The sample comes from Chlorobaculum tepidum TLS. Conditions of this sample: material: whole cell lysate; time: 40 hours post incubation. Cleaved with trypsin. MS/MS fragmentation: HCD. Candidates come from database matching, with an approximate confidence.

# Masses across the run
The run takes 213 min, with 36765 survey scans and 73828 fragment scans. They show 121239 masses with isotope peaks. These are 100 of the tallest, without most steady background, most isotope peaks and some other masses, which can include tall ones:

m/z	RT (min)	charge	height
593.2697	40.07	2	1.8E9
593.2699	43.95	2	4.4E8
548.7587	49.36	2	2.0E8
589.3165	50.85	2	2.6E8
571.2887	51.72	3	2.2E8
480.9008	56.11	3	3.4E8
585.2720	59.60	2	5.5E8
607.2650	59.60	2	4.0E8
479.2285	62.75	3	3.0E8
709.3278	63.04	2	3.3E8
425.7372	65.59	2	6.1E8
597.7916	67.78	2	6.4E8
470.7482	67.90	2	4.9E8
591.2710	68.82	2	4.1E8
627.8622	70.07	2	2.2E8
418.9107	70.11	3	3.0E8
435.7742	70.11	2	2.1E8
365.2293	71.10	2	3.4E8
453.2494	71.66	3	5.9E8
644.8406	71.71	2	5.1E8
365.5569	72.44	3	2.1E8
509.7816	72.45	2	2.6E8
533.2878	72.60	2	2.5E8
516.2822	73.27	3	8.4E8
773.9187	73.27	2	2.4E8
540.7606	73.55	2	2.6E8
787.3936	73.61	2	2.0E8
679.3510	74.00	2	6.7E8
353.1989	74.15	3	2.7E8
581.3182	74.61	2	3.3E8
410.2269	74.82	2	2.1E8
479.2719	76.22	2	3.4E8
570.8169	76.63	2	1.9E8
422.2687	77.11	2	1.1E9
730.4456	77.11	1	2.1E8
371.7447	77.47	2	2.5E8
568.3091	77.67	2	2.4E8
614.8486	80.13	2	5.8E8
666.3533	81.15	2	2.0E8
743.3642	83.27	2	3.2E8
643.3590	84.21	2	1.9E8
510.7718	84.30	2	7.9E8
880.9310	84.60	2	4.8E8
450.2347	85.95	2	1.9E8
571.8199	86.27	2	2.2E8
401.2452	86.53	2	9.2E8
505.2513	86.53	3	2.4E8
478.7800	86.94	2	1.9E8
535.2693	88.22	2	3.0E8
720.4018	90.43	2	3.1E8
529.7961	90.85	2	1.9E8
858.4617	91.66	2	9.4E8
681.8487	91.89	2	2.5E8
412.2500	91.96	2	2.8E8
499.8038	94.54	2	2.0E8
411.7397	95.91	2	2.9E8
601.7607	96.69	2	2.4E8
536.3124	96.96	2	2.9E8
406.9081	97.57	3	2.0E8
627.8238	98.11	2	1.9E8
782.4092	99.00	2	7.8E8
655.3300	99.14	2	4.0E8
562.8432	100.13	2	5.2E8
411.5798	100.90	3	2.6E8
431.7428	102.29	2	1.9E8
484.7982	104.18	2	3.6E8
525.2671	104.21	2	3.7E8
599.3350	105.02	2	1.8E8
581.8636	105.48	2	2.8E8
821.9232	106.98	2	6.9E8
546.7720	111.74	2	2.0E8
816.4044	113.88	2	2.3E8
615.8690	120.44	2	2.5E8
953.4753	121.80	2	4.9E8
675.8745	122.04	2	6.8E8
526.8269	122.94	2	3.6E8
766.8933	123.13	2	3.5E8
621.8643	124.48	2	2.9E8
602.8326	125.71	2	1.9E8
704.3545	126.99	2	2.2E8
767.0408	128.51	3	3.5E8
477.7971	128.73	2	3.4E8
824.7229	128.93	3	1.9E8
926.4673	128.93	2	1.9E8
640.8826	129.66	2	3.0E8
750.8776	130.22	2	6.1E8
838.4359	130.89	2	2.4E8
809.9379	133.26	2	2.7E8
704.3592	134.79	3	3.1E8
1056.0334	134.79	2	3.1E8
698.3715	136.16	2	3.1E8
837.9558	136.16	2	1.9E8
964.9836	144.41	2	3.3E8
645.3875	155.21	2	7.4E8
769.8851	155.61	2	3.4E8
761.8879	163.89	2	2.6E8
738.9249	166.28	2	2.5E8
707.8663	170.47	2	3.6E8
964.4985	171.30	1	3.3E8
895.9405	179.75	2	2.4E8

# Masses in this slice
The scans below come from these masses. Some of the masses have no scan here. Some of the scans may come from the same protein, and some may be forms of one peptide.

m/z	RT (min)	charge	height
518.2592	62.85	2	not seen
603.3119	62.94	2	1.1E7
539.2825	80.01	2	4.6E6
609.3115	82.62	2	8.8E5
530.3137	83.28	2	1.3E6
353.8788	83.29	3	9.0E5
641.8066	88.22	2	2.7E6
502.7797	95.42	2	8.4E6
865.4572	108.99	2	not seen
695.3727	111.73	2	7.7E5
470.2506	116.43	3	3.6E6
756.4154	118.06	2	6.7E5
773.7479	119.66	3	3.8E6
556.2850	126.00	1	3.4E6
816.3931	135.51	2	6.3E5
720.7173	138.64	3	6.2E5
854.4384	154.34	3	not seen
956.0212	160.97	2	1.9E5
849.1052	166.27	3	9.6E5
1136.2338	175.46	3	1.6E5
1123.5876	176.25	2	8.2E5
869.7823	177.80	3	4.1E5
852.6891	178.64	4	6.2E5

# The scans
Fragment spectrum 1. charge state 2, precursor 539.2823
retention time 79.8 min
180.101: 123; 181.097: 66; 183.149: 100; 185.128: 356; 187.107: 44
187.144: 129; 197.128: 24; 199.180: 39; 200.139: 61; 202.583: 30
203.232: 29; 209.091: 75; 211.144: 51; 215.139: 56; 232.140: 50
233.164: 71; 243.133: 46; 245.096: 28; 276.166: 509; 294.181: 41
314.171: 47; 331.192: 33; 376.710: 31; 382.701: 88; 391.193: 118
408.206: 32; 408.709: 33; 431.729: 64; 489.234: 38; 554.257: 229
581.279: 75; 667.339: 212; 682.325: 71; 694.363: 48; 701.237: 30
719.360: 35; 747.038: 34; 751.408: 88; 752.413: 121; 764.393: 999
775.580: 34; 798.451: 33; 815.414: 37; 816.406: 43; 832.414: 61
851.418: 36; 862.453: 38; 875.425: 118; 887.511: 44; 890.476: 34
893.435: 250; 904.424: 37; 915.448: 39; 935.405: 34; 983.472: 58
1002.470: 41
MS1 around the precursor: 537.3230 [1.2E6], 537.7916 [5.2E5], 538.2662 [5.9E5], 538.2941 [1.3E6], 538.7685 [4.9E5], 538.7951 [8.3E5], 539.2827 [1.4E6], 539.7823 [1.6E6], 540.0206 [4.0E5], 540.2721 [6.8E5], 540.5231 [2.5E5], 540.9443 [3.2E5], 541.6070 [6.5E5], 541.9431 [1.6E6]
Leading candidate: AIEPLYDTR
Posterior probability: 0.99
From: Polysulfide reductase, subunit A, putative (CT0496, Q8KF36)
Explained peaks: 183.149 [internal-PL-CO] | 185.128 [b2] | 211.144 [internal-PL] | 215.139 [internal-IE-CO] | 243.133 [internal-IE] | 276.166 [y2] | 314.171 [b3] | 382.701 [y6^2+] | 391.193 [y3] | 489.234 [internal-PLYD] | 554.257 [y4] | 667.339 [y5] | 764.393 [y6] | 875.425 [y7-H2O] | 893.435 [y7]

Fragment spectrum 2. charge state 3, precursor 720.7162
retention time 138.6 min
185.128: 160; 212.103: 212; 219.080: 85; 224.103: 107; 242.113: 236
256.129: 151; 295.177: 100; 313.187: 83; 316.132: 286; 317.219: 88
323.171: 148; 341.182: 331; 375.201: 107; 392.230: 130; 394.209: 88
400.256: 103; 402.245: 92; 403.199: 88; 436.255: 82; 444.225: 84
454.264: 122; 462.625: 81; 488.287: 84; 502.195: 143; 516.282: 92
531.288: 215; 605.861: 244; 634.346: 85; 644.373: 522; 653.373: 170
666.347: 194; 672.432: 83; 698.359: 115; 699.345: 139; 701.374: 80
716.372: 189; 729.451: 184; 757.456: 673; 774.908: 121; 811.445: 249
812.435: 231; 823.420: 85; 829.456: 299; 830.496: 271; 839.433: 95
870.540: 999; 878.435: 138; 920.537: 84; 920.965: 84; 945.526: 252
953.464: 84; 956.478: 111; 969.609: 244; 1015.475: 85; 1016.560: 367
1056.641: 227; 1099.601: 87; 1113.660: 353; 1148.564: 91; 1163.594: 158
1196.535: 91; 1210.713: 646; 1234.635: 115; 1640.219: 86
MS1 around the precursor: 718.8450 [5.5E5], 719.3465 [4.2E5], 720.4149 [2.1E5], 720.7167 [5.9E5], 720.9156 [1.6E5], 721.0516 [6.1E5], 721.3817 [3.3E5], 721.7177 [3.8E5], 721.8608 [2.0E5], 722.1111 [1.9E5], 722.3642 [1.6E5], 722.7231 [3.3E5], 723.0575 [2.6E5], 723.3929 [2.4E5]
Leading candidate: QGKPSAFLPAM(+15.99)ADTGLLEAVK
Posterior probability: 0.99
From: Polysulfide reductase, subunit A, putative (CT0496, Q8KF36)
Explained peaks: 256.129 [internal-PSA] | 295.177 [internal-KPS-H2O] | 313.187 [internal-KPS] | 316.132 [internal-PAM(+15.99)] | 317.219 [y3] | 394.209 [b4-NH3] | 403.199 [internal-PSAF] | 502.195 [internal-PAM(+15.99)AD] | 516.282 [internal-PSAFL] | 634.346 [y13-CH4SO^2+] | 666.347 [y13^2+] | 672.432 [y6] | 698.359 [b7-H2O] | 699.345 [b7-NH3] | 716.372 [b7] | 729.451 [y7] | 811.445 [b8-H2O] | 812.435 [b8-NH3] | 829.456 [b8] | 830.496 [y8] | 945.526 [y9] | 1016.560 [y10] | 1099.601 [y11-CH4SO] | 1163.594 [y11] | 1234.635 [y12]

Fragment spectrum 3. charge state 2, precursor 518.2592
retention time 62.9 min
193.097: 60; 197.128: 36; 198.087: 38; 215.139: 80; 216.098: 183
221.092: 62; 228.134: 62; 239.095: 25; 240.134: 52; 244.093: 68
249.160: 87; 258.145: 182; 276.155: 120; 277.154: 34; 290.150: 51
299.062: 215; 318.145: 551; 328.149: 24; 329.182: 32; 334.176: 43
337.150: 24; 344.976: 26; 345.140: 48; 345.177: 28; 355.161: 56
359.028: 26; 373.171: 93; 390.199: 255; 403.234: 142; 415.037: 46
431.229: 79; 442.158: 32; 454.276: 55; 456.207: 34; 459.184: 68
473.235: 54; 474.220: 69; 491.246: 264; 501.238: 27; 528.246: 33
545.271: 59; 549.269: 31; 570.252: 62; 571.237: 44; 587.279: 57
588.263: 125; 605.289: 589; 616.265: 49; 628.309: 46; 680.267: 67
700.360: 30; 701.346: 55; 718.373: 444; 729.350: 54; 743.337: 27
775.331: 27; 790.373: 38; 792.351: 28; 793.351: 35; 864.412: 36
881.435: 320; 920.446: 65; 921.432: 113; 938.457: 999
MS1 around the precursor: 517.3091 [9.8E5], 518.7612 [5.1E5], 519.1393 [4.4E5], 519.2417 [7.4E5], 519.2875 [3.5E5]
Leading candidate: PGYINTNEK
Posterior probability: 0.99
From: Polysulfide reductase, subunit A, putative (CT0496, Q8KF36)
Explained peaks: 193.097 [internal-GY-CO] | 198.087 [internal-NT-H2O] | 216.098 [internal-NT] | 221.092 [internal-GY] | 228.134 [internal-IN] | 244.093 [internal-NE] | 249.160 [internal-YI-CO] | 258.145 [y2-H2O] | 276.155 [y2] | 277.154 [internal-YI] | 290.150 [a3] | 318.145 [b3] | 329.182 [internal-INT] | 334.176 [internal-GYI] | 345.140 [internal-TNE] | 373.171 [y3-NH3] | 390.199 [y3] | 403.234 [a4] | 431.229 [b4] | 459.184 [internal-NTNE] | 473.235 [y4-H2O] | 474.220 [y4-NH3] | 491.246 [y4] | 528.246 [b5-NH3] | 545.271 [b5] | 587.279 [y5-H2O] | 588.263 [y5-NH3] | 605.289 [y5] | 628.309 [b6-H2O] | 700.360 [y6-H2O] | 701.346 [y6-NH3] | 718.373 [y6] | 743.337 [b7-NH3] | 864.412 [y7-NH3] | 881.435 [y7] | 920.446 [y8-H2O] | 921.432 [y8-NH3] | 938.457 [y8]

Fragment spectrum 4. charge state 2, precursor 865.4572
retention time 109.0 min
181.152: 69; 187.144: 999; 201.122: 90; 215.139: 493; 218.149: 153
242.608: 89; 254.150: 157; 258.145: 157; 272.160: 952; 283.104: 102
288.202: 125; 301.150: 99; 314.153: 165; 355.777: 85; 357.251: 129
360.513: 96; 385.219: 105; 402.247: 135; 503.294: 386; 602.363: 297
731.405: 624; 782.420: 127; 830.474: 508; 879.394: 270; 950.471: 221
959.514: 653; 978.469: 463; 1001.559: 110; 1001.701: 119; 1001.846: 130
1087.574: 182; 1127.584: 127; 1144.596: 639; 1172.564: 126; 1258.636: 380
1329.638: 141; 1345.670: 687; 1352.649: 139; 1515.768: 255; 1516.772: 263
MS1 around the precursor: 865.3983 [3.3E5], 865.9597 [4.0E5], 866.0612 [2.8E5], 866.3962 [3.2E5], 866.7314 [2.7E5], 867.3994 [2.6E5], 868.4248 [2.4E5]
Leading candidate: TLGLSNGQEVEVTNLR
Posterior probability: 0.99
From: Polysulfide reductase, subunit A, putative (CT0496, Q8KF36)
Explained peaks: 187.144 [a2] | 201.122 [internal-LS] | 215.139 [b2] | 254.150 [b3-H2O] | 258.145 [internal-GLS] | 272.160 [b3] | 288.202 [y2] | 385.219 [y3-NH3] | 402.247 [y3] | 503.294 [y4] | 602.363 [y5] | 731.405 [y6] | 830.474 [y7] | 959.514 [y8] | 1087.574 [y9] | 1144.596 [y10] | 1258.636 [y11] | 1345.670 [y12] | 1515.768 [y14] | 1516.772 [y14 13C]

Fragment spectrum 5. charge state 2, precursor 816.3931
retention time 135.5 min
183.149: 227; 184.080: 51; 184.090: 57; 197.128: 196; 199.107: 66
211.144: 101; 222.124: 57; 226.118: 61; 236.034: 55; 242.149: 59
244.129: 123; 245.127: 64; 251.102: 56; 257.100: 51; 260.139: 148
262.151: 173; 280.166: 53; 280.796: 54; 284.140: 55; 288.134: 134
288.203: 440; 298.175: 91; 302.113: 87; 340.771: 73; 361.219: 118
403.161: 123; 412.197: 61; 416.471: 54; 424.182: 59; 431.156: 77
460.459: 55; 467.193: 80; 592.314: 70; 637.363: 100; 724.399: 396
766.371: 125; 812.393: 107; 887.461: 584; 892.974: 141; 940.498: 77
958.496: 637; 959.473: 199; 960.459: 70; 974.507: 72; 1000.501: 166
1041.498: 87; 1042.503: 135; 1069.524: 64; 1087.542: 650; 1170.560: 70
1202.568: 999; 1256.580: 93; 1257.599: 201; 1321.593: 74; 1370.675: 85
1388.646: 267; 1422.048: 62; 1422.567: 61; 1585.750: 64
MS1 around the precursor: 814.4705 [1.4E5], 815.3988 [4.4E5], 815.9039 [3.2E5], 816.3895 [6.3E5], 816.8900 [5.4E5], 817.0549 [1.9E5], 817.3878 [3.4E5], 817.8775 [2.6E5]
Leading candidate: AATWDEAYSYIVSR
Posterior probability: 0.90
From: Polysulfide reductase, subunit A, putative (CT0496, Q8KF36)
Explained peaks: 226.118 [b3-H2O] | 244.129 [b3] | 245.127 [y2-NH3] | 251.102 [internal-YS] | 260.139 [internal-TW-CO] | 262.151 [y2] | 288.134 [internal-TW] | 302.113 [internal-WD] | 361.219 [y3] | 403.161 [internal-TWD] | 412.197 [b4-H2O] | 431.156 [internal-WDE] | 637.363 [y5] | 724.399 [y6] | 887.461 [y7] | 958.496 [y8] | 1069.524 [y9-H2O] | 1087.542 [y9] | 1202.568 [y10] | 1388.646 [y11]

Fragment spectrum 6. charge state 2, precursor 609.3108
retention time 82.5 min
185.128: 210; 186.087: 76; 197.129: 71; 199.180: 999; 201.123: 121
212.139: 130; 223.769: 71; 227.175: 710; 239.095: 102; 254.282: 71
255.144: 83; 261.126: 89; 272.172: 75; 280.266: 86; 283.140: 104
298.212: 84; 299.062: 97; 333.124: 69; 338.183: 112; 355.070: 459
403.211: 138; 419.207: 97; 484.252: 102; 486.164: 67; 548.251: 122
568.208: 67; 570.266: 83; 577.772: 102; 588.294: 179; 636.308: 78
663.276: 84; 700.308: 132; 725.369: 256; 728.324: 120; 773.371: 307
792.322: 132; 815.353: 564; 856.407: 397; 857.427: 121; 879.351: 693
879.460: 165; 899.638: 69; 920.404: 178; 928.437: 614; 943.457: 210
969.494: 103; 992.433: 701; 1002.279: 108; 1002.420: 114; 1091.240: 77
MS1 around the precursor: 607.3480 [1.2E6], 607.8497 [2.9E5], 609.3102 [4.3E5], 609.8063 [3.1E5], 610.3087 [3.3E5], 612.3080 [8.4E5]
Leading candidate: ALIM(+15.99)NAANPMR
Posterior probability: 0.90
From: Polysulfide reductase, subunit A, putative (CT0496, Q8KF36)
Explained peaks: 185.128 [b2] | 298.212 [b3] | 403.211 [y3] | 588.294 [y5] | 773.371 [y7] | 856.407 [y8-CH4SO] | 920.404 [y8] | 969.494 [y9-CH4SO]
Probable second peptide in the scan: ILLSEDEM(+15.99)PR [z=2] - 227.175 [b2] | 272.172 [y2] | 419.207 [y3] | 548.251 [y4] | 663.276 [y5] | 792.322 [y6] | 879.351 [y7] | 992.433 [y8]

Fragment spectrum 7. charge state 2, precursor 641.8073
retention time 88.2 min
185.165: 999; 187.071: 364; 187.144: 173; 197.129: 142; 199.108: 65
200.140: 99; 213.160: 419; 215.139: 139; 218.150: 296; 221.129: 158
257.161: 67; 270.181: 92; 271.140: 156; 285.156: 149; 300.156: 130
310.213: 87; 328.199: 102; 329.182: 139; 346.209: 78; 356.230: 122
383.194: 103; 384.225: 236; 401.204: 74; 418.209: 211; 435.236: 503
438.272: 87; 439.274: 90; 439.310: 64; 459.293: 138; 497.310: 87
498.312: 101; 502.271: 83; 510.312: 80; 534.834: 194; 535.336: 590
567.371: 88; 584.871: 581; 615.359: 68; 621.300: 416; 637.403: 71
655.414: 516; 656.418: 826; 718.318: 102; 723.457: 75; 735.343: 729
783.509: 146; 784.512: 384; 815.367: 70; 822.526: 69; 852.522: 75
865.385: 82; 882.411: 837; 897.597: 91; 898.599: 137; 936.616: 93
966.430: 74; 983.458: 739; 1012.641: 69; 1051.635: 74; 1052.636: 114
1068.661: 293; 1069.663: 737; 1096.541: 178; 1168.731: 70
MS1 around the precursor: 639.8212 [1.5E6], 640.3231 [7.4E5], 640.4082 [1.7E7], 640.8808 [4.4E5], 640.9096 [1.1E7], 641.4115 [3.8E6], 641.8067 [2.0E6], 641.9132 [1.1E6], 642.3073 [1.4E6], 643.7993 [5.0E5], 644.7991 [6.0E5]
Leading candidate: GELTFNGEPYR
Posterior probability: 0.99
From: Polysulfide reductase, subunit A, putative (CT0496, Q8KF36)
Explained peaks: 187.071 [b2] | 300.156 [b3] | 383.194 [b4-H2O] | 401.204 [b4] | 418.209 [y3-NH3] | 435.236 [y3] | 621.300 [y5] | 718.318 [y6-NH3] | 735.343 [y6] | 865.385 [y7-NH3] | 882.411 [y7] | 966.430 [y8-NH3] | 983.458 [y8] | 1096.541 [y9]
Probable second peptide in the scan: IVGNIKPVLQAK [z=2] - 213.160 [b2] | 218.150 [y2] | 270.181 [b3] | 346.209 [y3] | 384.225 [b4] | 459.293 [y4] | 497.310 [b5] | 655.414 [y6] | 783.509 [y7]

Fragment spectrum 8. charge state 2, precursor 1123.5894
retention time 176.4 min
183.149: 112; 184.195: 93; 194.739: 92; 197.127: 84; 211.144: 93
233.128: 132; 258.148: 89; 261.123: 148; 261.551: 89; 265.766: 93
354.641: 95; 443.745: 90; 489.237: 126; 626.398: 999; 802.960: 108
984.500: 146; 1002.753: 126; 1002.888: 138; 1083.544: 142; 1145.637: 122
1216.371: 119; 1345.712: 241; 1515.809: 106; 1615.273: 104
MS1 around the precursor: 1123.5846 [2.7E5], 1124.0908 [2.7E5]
Leading candidate: LEPYLDGIAEYAGLDPQLLR
Posterior probability: 0.60
From: Polysulfide reductase, subunit A, putative (CT0496, Q8KF36), if the peptide is right
Explained peaks: 233.128 [internal-PY-CO] | 261.123 [internal-PY] | 489.237 [internal-PYLD] | 626.398 [y5] | 1083.544 [b10-H2O] | 1145.637 [y10] | 1345.712 [y12] | 1515.809 [y14]

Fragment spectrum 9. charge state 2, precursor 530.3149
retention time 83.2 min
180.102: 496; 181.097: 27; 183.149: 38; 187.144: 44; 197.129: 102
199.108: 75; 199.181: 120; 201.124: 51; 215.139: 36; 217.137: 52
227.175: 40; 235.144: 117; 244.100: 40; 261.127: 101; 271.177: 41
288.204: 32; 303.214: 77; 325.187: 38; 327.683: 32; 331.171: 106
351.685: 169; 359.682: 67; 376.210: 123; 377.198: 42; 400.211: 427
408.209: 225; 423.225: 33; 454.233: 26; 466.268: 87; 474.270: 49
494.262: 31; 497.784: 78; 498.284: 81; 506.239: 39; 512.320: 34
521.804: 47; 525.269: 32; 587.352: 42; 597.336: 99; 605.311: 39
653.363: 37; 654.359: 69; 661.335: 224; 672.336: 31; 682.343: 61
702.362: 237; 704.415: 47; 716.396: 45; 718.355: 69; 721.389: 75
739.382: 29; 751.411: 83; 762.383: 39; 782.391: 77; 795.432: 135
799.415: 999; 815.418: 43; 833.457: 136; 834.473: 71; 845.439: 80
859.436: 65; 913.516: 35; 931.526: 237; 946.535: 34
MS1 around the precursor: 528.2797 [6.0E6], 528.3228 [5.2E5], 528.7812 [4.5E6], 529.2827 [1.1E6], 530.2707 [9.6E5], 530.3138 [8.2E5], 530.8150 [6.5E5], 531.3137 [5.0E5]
Leading candidate: KPLNEAFLK
Posterior probability: 0.90
From: Polysulfide reductase, subunit A, putative (CT0496, Q8KF36)
Explained peaks: 466.268 [y8^2+] | 521.804 [p-NH3^2+] | 653.363 [b6] | 721.389 [y6] | 834.473 [y7] | 913.516 [b8] | 931.526 [y8]
Probable second peptide in the scan: IM(+15.99)PPVEAMR [z=2] - 261.127 [b2] | 377.198 [y3] | 506.239 [y4] | 605.311 [y5] | 702.362 [y6] | 799.415 [y7]

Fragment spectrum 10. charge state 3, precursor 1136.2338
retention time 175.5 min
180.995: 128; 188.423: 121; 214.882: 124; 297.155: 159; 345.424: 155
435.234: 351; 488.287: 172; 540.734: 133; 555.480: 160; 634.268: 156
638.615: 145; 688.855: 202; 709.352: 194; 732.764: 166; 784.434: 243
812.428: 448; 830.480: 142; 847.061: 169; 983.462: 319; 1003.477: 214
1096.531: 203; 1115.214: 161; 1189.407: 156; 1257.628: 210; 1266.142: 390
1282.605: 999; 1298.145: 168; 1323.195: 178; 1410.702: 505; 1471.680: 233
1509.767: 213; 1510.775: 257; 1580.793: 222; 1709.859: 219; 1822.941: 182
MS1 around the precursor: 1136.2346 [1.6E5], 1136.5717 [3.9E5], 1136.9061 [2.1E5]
Against scan 7, the neutral mass is about 2124.08 Da heavier. The peaks in common include that scan's y3, y8 and y9.
Leading candidate: (-17.03)-QGKPSAFLPAM(+15.99)ADTGLLEAVKGELTFNGEPYR
Posterior probability: 0.90
From: Polysulfide reductase, subunit A, putative (CT0496, Q8KF36)
Explained peaks: 297.155 [b3] | 435.234 [y3] | 784.434 [a8] | 812.428 [b8] | 983.462 [y8] | 1096.531 [y9] | 1266.142 [y24-CH4SO^2+] | 1282.605 [y11] | 1298.145 [y24^2+] | 1410.702 [y12] | 1471.680 [b15] | 1509.767 [y13] | 1510.775 [y13 13C] | 1580.793 [y14] | 1709.859 [y15] | 1822.941 [y16]

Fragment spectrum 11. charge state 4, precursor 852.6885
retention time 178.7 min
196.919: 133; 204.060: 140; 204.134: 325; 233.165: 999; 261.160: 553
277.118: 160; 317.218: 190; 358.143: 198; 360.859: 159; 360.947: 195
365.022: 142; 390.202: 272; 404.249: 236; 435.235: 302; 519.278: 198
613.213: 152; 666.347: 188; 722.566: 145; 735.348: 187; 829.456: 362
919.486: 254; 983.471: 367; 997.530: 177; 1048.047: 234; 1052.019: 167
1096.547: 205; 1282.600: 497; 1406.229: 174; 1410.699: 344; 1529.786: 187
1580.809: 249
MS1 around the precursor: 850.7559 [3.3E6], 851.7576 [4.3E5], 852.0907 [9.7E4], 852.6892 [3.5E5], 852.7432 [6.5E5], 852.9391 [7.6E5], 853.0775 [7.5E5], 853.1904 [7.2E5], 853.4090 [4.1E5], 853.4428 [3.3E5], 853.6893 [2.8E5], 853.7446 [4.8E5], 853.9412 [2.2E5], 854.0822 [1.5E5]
Compared with scan 7, this peptide measures about 2125.12 Da heavier. Recurring here: that scan's y3, y6, y8 and y9.
Leading candidate: QGKPSAFLPAMADTGLLEAVKGELTFNGEPYR
Posterior probability: 0.90
From: Polysulfide reductase, subunit A, putative (CT0496, Q8KF36)
Explained peaks: 435.235 [y3] | 735.348 [y6] | 829.456 [b8] | 983.471 [y8] | 997.530 [b10] | 1096.547 [y9] | 1282.600 [y11] | 1410.699 [y12] | 1580.809 [y14]
Probable second peptide in the scan: IFEVM(+15.99)VEGHWETVGM(+15.99)LFDSLGK [z=3] - 204.134 [y2] | 261.160 [b2] | 317.218 [y3] | 390.202 [b3] | 404.249 [y4] | 519.278 [y5] | 666.347 [y6]

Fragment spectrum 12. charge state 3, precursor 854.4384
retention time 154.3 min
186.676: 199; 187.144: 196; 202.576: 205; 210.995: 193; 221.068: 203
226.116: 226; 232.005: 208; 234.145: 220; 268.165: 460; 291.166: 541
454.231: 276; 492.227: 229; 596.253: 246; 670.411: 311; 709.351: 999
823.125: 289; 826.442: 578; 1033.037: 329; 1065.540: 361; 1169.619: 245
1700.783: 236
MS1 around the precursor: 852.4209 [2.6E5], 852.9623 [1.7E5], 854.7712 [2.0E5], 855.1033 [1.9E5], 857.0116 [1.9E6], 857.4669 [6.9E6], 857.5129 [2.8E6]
Leading candidate: ATLFTTEM(+15.99)IRPDTVFLPSAYGSK
Posterior probability: 0.60
From: Polysulfide reductase, subunit A, putative (CT0496, Q8KF36), if the peptide is right
Explained peaks: 234.145 [y2] | 268.165 [b3-H2O] | 291.166 [y3] | 454.231 [y4] | 709.351 [y7] | 1169.619 [y11]

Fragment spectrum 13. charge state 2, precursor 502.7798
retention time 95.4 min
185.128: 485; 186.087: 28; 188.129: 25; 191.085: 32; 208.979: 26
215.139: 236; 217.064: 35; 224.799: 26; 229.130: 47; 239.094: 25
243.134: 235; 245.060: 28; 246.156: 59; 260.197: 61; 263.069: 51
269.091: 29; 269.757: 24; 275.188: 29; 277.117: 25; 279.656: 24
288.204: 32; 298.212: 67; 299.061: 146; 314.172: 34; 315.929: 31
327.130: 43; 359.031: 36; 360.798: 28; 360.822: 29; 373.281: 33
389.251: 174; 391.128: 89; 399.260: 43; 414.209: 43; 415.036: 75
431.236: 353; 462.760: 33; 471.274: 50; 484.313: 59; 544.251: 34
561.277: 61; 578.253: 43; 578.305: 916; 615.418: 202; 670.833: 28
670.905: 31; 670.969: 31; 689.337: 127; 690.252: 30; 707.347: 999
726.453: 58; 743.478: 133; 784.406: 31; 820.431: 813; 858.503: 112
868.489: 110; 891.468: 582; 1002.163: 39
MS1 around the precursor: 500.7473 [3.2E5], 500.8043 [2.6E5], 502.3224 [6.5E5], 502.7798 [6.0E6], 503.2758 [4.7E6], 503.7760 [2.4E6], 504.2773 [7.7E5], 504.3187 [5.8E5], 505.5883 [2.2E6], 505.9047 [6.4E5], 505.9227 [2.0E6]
Leading candidate: IAIEFGQAR
Posterior probability: 0.99
From: Polysulfide reductase, subunit A, putative (CT0496, Q8KF36)
Explained peaks: 185.128 [b2] | 186.087 [internal-GQ] | 215.139 [internal-IE-CO] | 229.130 [y2-NH3] | 243.134 [internal-IE] | 246.156 [y2] | 277.117 [internal-EF] | 298.212 [b3] | 314.172 [internal-AIE] | 414.209 [y4-NH3] | 431.236 [y4] | 561.277 [y5-NH3] | 578.305 [y5] | 689.337 [y6-H2O] | 707.347 [y6] | 820.431 [y7] | 891.468 [y8]

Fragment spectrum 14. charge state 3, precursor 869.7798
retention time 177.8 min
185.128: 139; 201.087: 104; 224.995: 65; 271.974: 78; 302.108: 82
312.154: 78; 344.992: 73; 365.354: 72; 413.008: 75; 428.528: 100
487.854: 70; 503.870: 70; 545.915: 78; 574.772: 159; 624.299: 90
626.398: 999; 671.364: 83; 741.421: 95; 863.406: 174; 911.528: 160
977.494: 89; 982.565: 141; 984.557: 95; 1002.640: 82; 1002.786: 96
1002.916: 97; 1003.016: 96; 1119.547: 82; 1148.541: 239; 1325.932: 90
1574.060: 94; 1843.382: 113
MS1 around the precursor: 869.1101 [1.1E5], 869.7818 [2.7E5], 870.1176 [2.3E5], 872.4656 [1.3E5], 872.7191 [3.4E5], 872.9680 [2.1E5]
Leading candidate: M(+15.99)GRLEPYLDGIAEYAGLDPQLLR via the M+1 peak
Posterior probability: 0.90
From: Polysulfide reductase, subunit A, putative (CT0496, Q8KF36)
Explained peaks: 185.128 [internal-IA] | 201.087 [internal-AE] | 574.772 [b10^2+] | 626.398 [y5] | 741.421 [y6] | 863.406 [b7] | 911.528 [y8] | 982.565 [y9] | 1148.541 [b10]

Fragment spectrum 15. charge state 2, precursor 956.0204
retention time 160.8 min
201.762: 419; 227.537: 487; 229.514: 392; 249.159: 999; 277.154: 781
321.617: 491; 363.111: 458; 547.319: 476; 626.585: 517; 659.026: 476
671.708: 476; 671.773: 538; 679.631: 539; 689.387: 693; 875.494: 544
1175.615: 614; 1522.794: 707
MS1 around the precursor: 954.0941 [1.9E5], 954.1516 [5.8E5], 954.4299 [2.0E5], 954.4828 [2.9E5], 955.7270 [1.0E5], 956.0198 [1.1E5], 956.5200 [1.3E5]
Leading candidate: YILFSLNNASVAAISTAR
Posterior probability: 0.60
From: Polysulfide reductase, subunit A, putative (CT0496, Q8KF36), if the peptide is right
Explained peaks: 249.159 [a2] | 277.154 [b2] | 547.319 [y5] | 689.387 [y7] | 875.494 [y9]

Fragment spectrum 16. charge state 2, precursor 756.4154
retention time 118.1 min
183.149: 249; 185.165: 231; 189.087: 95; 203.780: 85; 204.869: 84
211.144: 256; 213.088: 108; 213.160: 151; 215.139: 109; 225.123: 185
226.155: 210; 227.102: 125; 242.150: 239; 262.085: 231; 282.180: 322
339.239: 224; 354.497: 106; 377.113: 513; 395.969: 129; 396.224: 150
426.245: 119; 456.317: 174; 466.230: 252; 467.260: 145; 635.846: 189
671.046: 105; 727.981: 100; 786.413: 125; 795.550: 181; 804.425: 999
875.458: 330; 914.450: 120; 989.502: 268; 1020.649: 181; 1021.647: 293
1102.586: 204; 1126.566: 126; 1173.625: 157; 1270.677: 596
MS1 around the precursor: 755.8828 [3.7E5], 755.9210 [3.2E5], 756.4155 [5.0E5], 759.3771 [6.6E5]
Leading candidate: IQPALNAPAGLTW(+31.99)K
Posterior probability: 0.85
From: Polysulfide reductase, subunit A, putative (CT0496, Q8KF36)
Explained peaks: 215.139 [internal-LT] | 225.123 [b2-NH3] | 242.150 [b2] | 282.180 [internal-PAL] | 396.224 [internal-PALN] | 466.230 [y3] | 467.260 [internal-PALNA] | 635.846 [y12^2+] | 786.413 [y7-H2O] | 804.425 [y7] | 875.458 [y8] | 989.502 [y9] | 1102.586 [y10] | 1173.625 [y11] | 1270.677 [y12]

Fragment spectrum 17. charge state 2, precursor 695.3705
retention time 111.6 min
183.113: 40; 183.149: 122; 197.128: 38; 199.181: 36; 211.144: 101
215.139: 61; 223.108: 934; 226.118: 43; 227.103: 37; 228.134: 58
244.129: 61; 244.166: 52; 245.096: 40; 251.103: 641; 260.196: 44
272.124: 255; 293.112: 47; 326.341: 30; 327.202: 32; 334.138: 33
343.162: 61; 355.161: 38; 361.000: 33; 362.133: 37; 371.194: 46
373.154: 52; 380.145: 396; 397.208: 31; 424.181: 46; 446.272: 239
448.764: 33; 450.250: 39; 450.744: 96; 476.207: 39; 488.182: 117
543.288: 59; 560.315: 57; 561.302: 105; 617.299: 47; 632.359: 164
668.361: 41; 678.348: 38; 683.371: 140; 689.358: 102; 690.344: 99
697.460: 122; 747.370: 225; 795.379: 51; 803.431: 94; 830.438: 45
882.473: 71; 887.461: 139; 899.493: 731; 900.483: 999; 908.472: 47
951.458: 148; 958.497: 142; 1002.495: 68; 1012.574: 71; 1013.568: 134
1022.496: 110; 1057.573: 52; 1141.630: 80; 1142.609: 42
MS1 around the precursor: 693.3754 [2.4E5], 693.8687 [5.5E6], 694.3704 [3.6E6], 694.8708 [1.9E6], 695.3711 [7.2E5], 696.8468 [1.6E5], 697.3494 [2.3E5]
Leading candidate: unidentified
A peptide near this m/z would explain some peaks: SYELPIENGTIR [z=2] - 251.103 [b2] | 380.145 [b3] | 446.272 [y4] | 560.315 [y5] | 689.358 [y6] | 899.493 [y8] | 1012.574 [y9]

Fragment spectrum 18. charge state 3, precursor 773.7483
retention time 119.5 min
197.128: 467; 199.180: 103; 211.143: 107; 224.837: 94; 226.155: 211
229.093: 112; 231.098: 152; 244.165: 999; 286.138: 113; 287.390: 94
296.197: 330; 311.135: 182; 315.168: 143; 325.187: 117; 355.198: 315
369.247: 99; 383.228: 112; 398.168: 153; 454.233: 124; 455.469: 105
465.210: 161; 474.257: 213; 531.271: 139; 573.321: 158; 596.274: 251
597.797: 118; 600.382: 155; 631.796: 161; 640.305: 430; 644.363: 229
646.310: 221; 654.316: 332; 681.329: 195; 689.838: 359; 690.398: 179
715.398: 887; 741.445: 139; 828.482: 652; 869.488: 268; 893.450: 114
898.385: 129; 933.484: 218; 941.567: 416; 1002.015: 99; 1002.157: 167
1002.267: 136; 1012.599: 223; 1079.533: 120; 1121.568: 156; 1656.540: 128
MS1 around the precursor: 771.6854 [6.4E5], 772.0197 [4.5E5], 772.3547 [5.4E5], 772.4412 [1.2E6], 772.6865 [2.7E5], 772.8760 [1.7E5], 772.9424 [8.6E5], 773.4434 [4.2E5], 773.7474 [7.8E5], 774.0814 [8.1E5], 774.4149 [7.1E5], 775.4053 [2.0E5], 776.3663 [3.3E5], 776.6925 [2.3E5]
Leading candidate: VPVVSHASTNSNNALLAAVTEPK
Posterior probability: 0.99
From: Polysulfide reductase, subunit A, putative (CT0496, Q8KF36)
Explained peaks: 197.128 [b2] | 226.155 [y2-H2O] | 229.093 [internal-NN] | 231.098 [internal-TE] | 244.165 [y2] | 296.197 [b3] | 355.198 [y3-H2O] | 369.247 [internal-ALLA] | 383.228 [internal-PVVS] | 474.257 [y4] | 531.271 [b11-H2O^2+] | 573.321 [y5] | 644.363 [y6] | 654.316 [b13^2+] | 681.329 [b14-NH3^2+] | 689.838 [b14^2+] | 690.398 [b7] | 715.398 [y7] | 828.482 [y8] | 941.567 [y9] | 1012.599 [y10] | 1079.533 [b11]

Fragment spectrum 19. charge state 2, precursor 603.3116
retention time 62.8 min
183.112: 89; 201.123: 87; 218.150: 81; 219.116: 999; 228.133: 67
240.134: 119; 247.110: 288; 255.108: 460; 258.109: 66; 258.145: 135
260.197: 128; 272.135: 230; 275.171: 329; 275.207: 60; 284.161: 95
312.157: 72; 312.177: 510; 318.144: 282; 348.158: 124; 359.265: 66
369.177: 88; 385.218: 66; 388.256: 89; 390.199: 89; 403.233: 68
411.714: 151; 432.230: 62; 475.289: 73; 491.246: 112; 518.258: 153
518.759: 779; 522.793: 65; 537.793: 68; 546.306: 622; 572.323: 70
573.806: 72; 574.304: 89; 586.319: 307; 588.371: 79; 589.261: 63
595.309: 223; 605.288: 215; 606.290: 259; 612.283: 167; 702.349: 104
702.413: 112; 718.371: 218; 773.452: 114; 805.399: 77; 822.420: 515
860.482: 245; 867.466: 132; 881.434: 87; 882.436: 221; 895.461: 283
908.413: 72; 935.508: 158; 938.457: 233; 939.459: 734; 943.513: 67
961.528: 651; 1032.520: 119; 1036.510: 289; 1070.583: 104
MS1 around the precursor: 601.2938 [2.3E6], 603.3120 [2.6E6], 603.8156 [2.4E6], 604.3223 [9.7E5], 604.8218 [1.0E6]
Compared with scan 3, the neutral mass is about 170.10 Da heavier. Shared peaks include that scan's y3, y4, y5, y6, y7 and y8.
Leading candidate: AVPGYINTNEK
Posterior probability: 0.90
From: Polysulfide reductase, subunit A, putative (CT0496, Q8KF36)
Explained peaks: 258.145 [y2-H2O] | 390.199 [y3] | 491.246 [y4] | 518.258 [y9^2+] | 605.288 [y5] | 718.371 [y6] | 881.434 [y7] | 938.457 [y8]

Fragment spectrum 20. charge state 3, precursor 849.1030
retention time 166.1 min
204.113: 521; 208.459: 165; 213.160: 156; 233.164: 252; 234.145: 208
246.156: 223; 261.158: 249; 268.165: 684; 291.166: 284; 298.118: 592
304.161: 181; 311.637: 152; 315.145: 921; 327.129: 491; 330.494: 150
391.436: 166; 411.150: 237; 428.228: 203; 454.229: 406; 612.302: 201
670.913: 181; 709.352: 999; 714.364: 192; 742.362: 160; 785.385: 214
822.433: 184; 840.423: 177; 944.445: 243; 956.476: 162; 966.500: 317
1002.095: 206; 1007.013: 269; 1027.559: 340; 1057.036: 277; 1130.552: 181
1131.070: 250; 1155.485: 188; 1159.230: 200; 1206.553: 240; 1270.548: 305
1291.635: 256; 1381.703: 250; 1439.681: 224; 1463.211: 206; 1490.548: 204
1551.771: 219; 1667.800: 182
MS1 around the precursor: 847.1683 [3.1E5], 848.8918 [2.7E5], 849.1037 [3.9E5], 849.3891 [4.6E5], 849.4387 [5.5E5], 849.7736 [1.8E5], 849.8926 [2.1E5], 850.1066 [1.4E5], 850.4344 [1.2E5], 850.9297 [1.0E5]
Leading candidate: ATLFTTEMIRPDTVFLPSAYGSK
Posterior probability: 0.90
From: Polysulfide reductase, subunit A, putative (CT0496, Q8KF36)
Explained peaks: 234.145 [y2] | 268.165 [b3-H2O] | 291.166 [y3] | 454.229 [y4] | 612.302 [y6] | 709.352 [y7] | 822.433 [y8] | 1057.036 [y19^2+] | 1381.703 [y13]

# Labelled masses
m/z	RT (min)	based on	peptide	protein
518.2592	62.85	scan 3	PGYINTNEK	Polysulfide reductase, subunit A, putative (Q8KF36)
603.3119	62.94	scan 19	AVPGYINTNEK	Polysulfide reductase, subunit A, putative (Q8KF36)
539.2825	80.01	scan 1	AIEPLYDTR	Polysulfide reductase, subunit A, putative (Q8KF36)
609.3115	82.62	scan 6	ALIM(+15.99)NAANPMR	Polysulfide reductase, subunit A, putative (Q8KF36)
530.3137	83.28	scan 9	KPLNEAFLK	Polysulfide reductase, subunit A, putative (Q8KF36)
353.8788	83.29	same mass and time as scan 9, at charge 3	KPLNEAFLK	Polysulfide reductase, subunit A, putative (Q8KF36)
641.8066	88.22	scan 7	GELTFNGEPYR	Polysulfide reductase, subunit A, putative (Q8KF36)
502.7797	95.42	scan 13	IAIEFGQAR	Polysulfide reductase, subunit A, putative (Q8KF36)
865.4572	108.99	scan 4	TLGLSNGQEVEVTNLR	Polysulfide reductase, subunit A, putative (Q8KF36)
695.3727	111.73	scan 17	unknown	-
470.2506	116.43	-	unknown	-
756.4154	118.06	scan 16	IQPALNAPAGLTW(+31.99)K	Polysulfide reductase, subunit A, putative (Q8KF36)
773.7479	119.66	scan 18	VPVVSHASTNSNNALLAAVTEPK	Polysulfide reductase, subunit A, putative (Q8KF36)
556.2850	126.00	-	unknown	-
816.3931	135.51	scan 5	AATWDEAYSYIVSR	Polysulfide reductase, subunit A, putative (Q8KF36)
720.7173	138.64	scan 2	QGKPSAFLPAM(+15.99)ADTGLLEAVK	Polysulfide reductase, subunit A, putative (Q8KF36)
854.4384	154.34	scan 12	ATLFTTEM(+15.99)IRPDTVFLPSAYGSK (uncertain)	Polysulfide reductase, subunit A, putative (Q8KF36), if the peptide is right
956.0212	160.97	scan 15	YILFSLNNASVAAISTAR (uncertain)	Polysulfide reductase, subunit A, putative (Q8KF36), if the peptide is right
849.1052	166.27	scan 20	ATLFTTEMIRPDTVFLPSAYGSK	Polysulfide reductase, subunit A, putative (Q8KF36)
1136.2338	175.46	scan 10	(-17.03)-QGKPSAFLPAM(+15.99)ADTGLLEAVKGELTFNGEPYR	Polysulfide reductase, subunit A, putative (Q8KF36)
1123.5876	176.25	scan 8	LEPYLDGIAEYAGLDPQLLR (uncertain)	Polysulfide reductase, subunit A, putative (Q8KF36), if the peptide is right
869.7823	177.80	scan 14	M(+15.99)GRLEPYLDGIAEYAGLDPQLLR via the M+1 peak	Polysulfide reductase, subunit A, putative (Q8KF36)
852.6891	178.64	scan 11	QGKPSAFLPAMADTGLLEAVKGELTFNGEPYR	Polysulfide reductase, subunit A, putative (Q8KF36)

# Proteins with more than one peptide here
- Scans 1, 2, 3, 4, 5, 6, 7, 9, 10, 11, 13, 14, 16, 18, 19 and 20: 15 peptides of Polysulfide reductase, subunit A, putative (CT0496, Q8KF36). These scans cover residues 126-139, 336-346, 353-366, 403-411, 518-549, 552-562, 630-638, 651-673, 684-692, 804-826, 842-857 and 864-886 of its 929 residues. Scans 8, 12 and 15 may belong here too.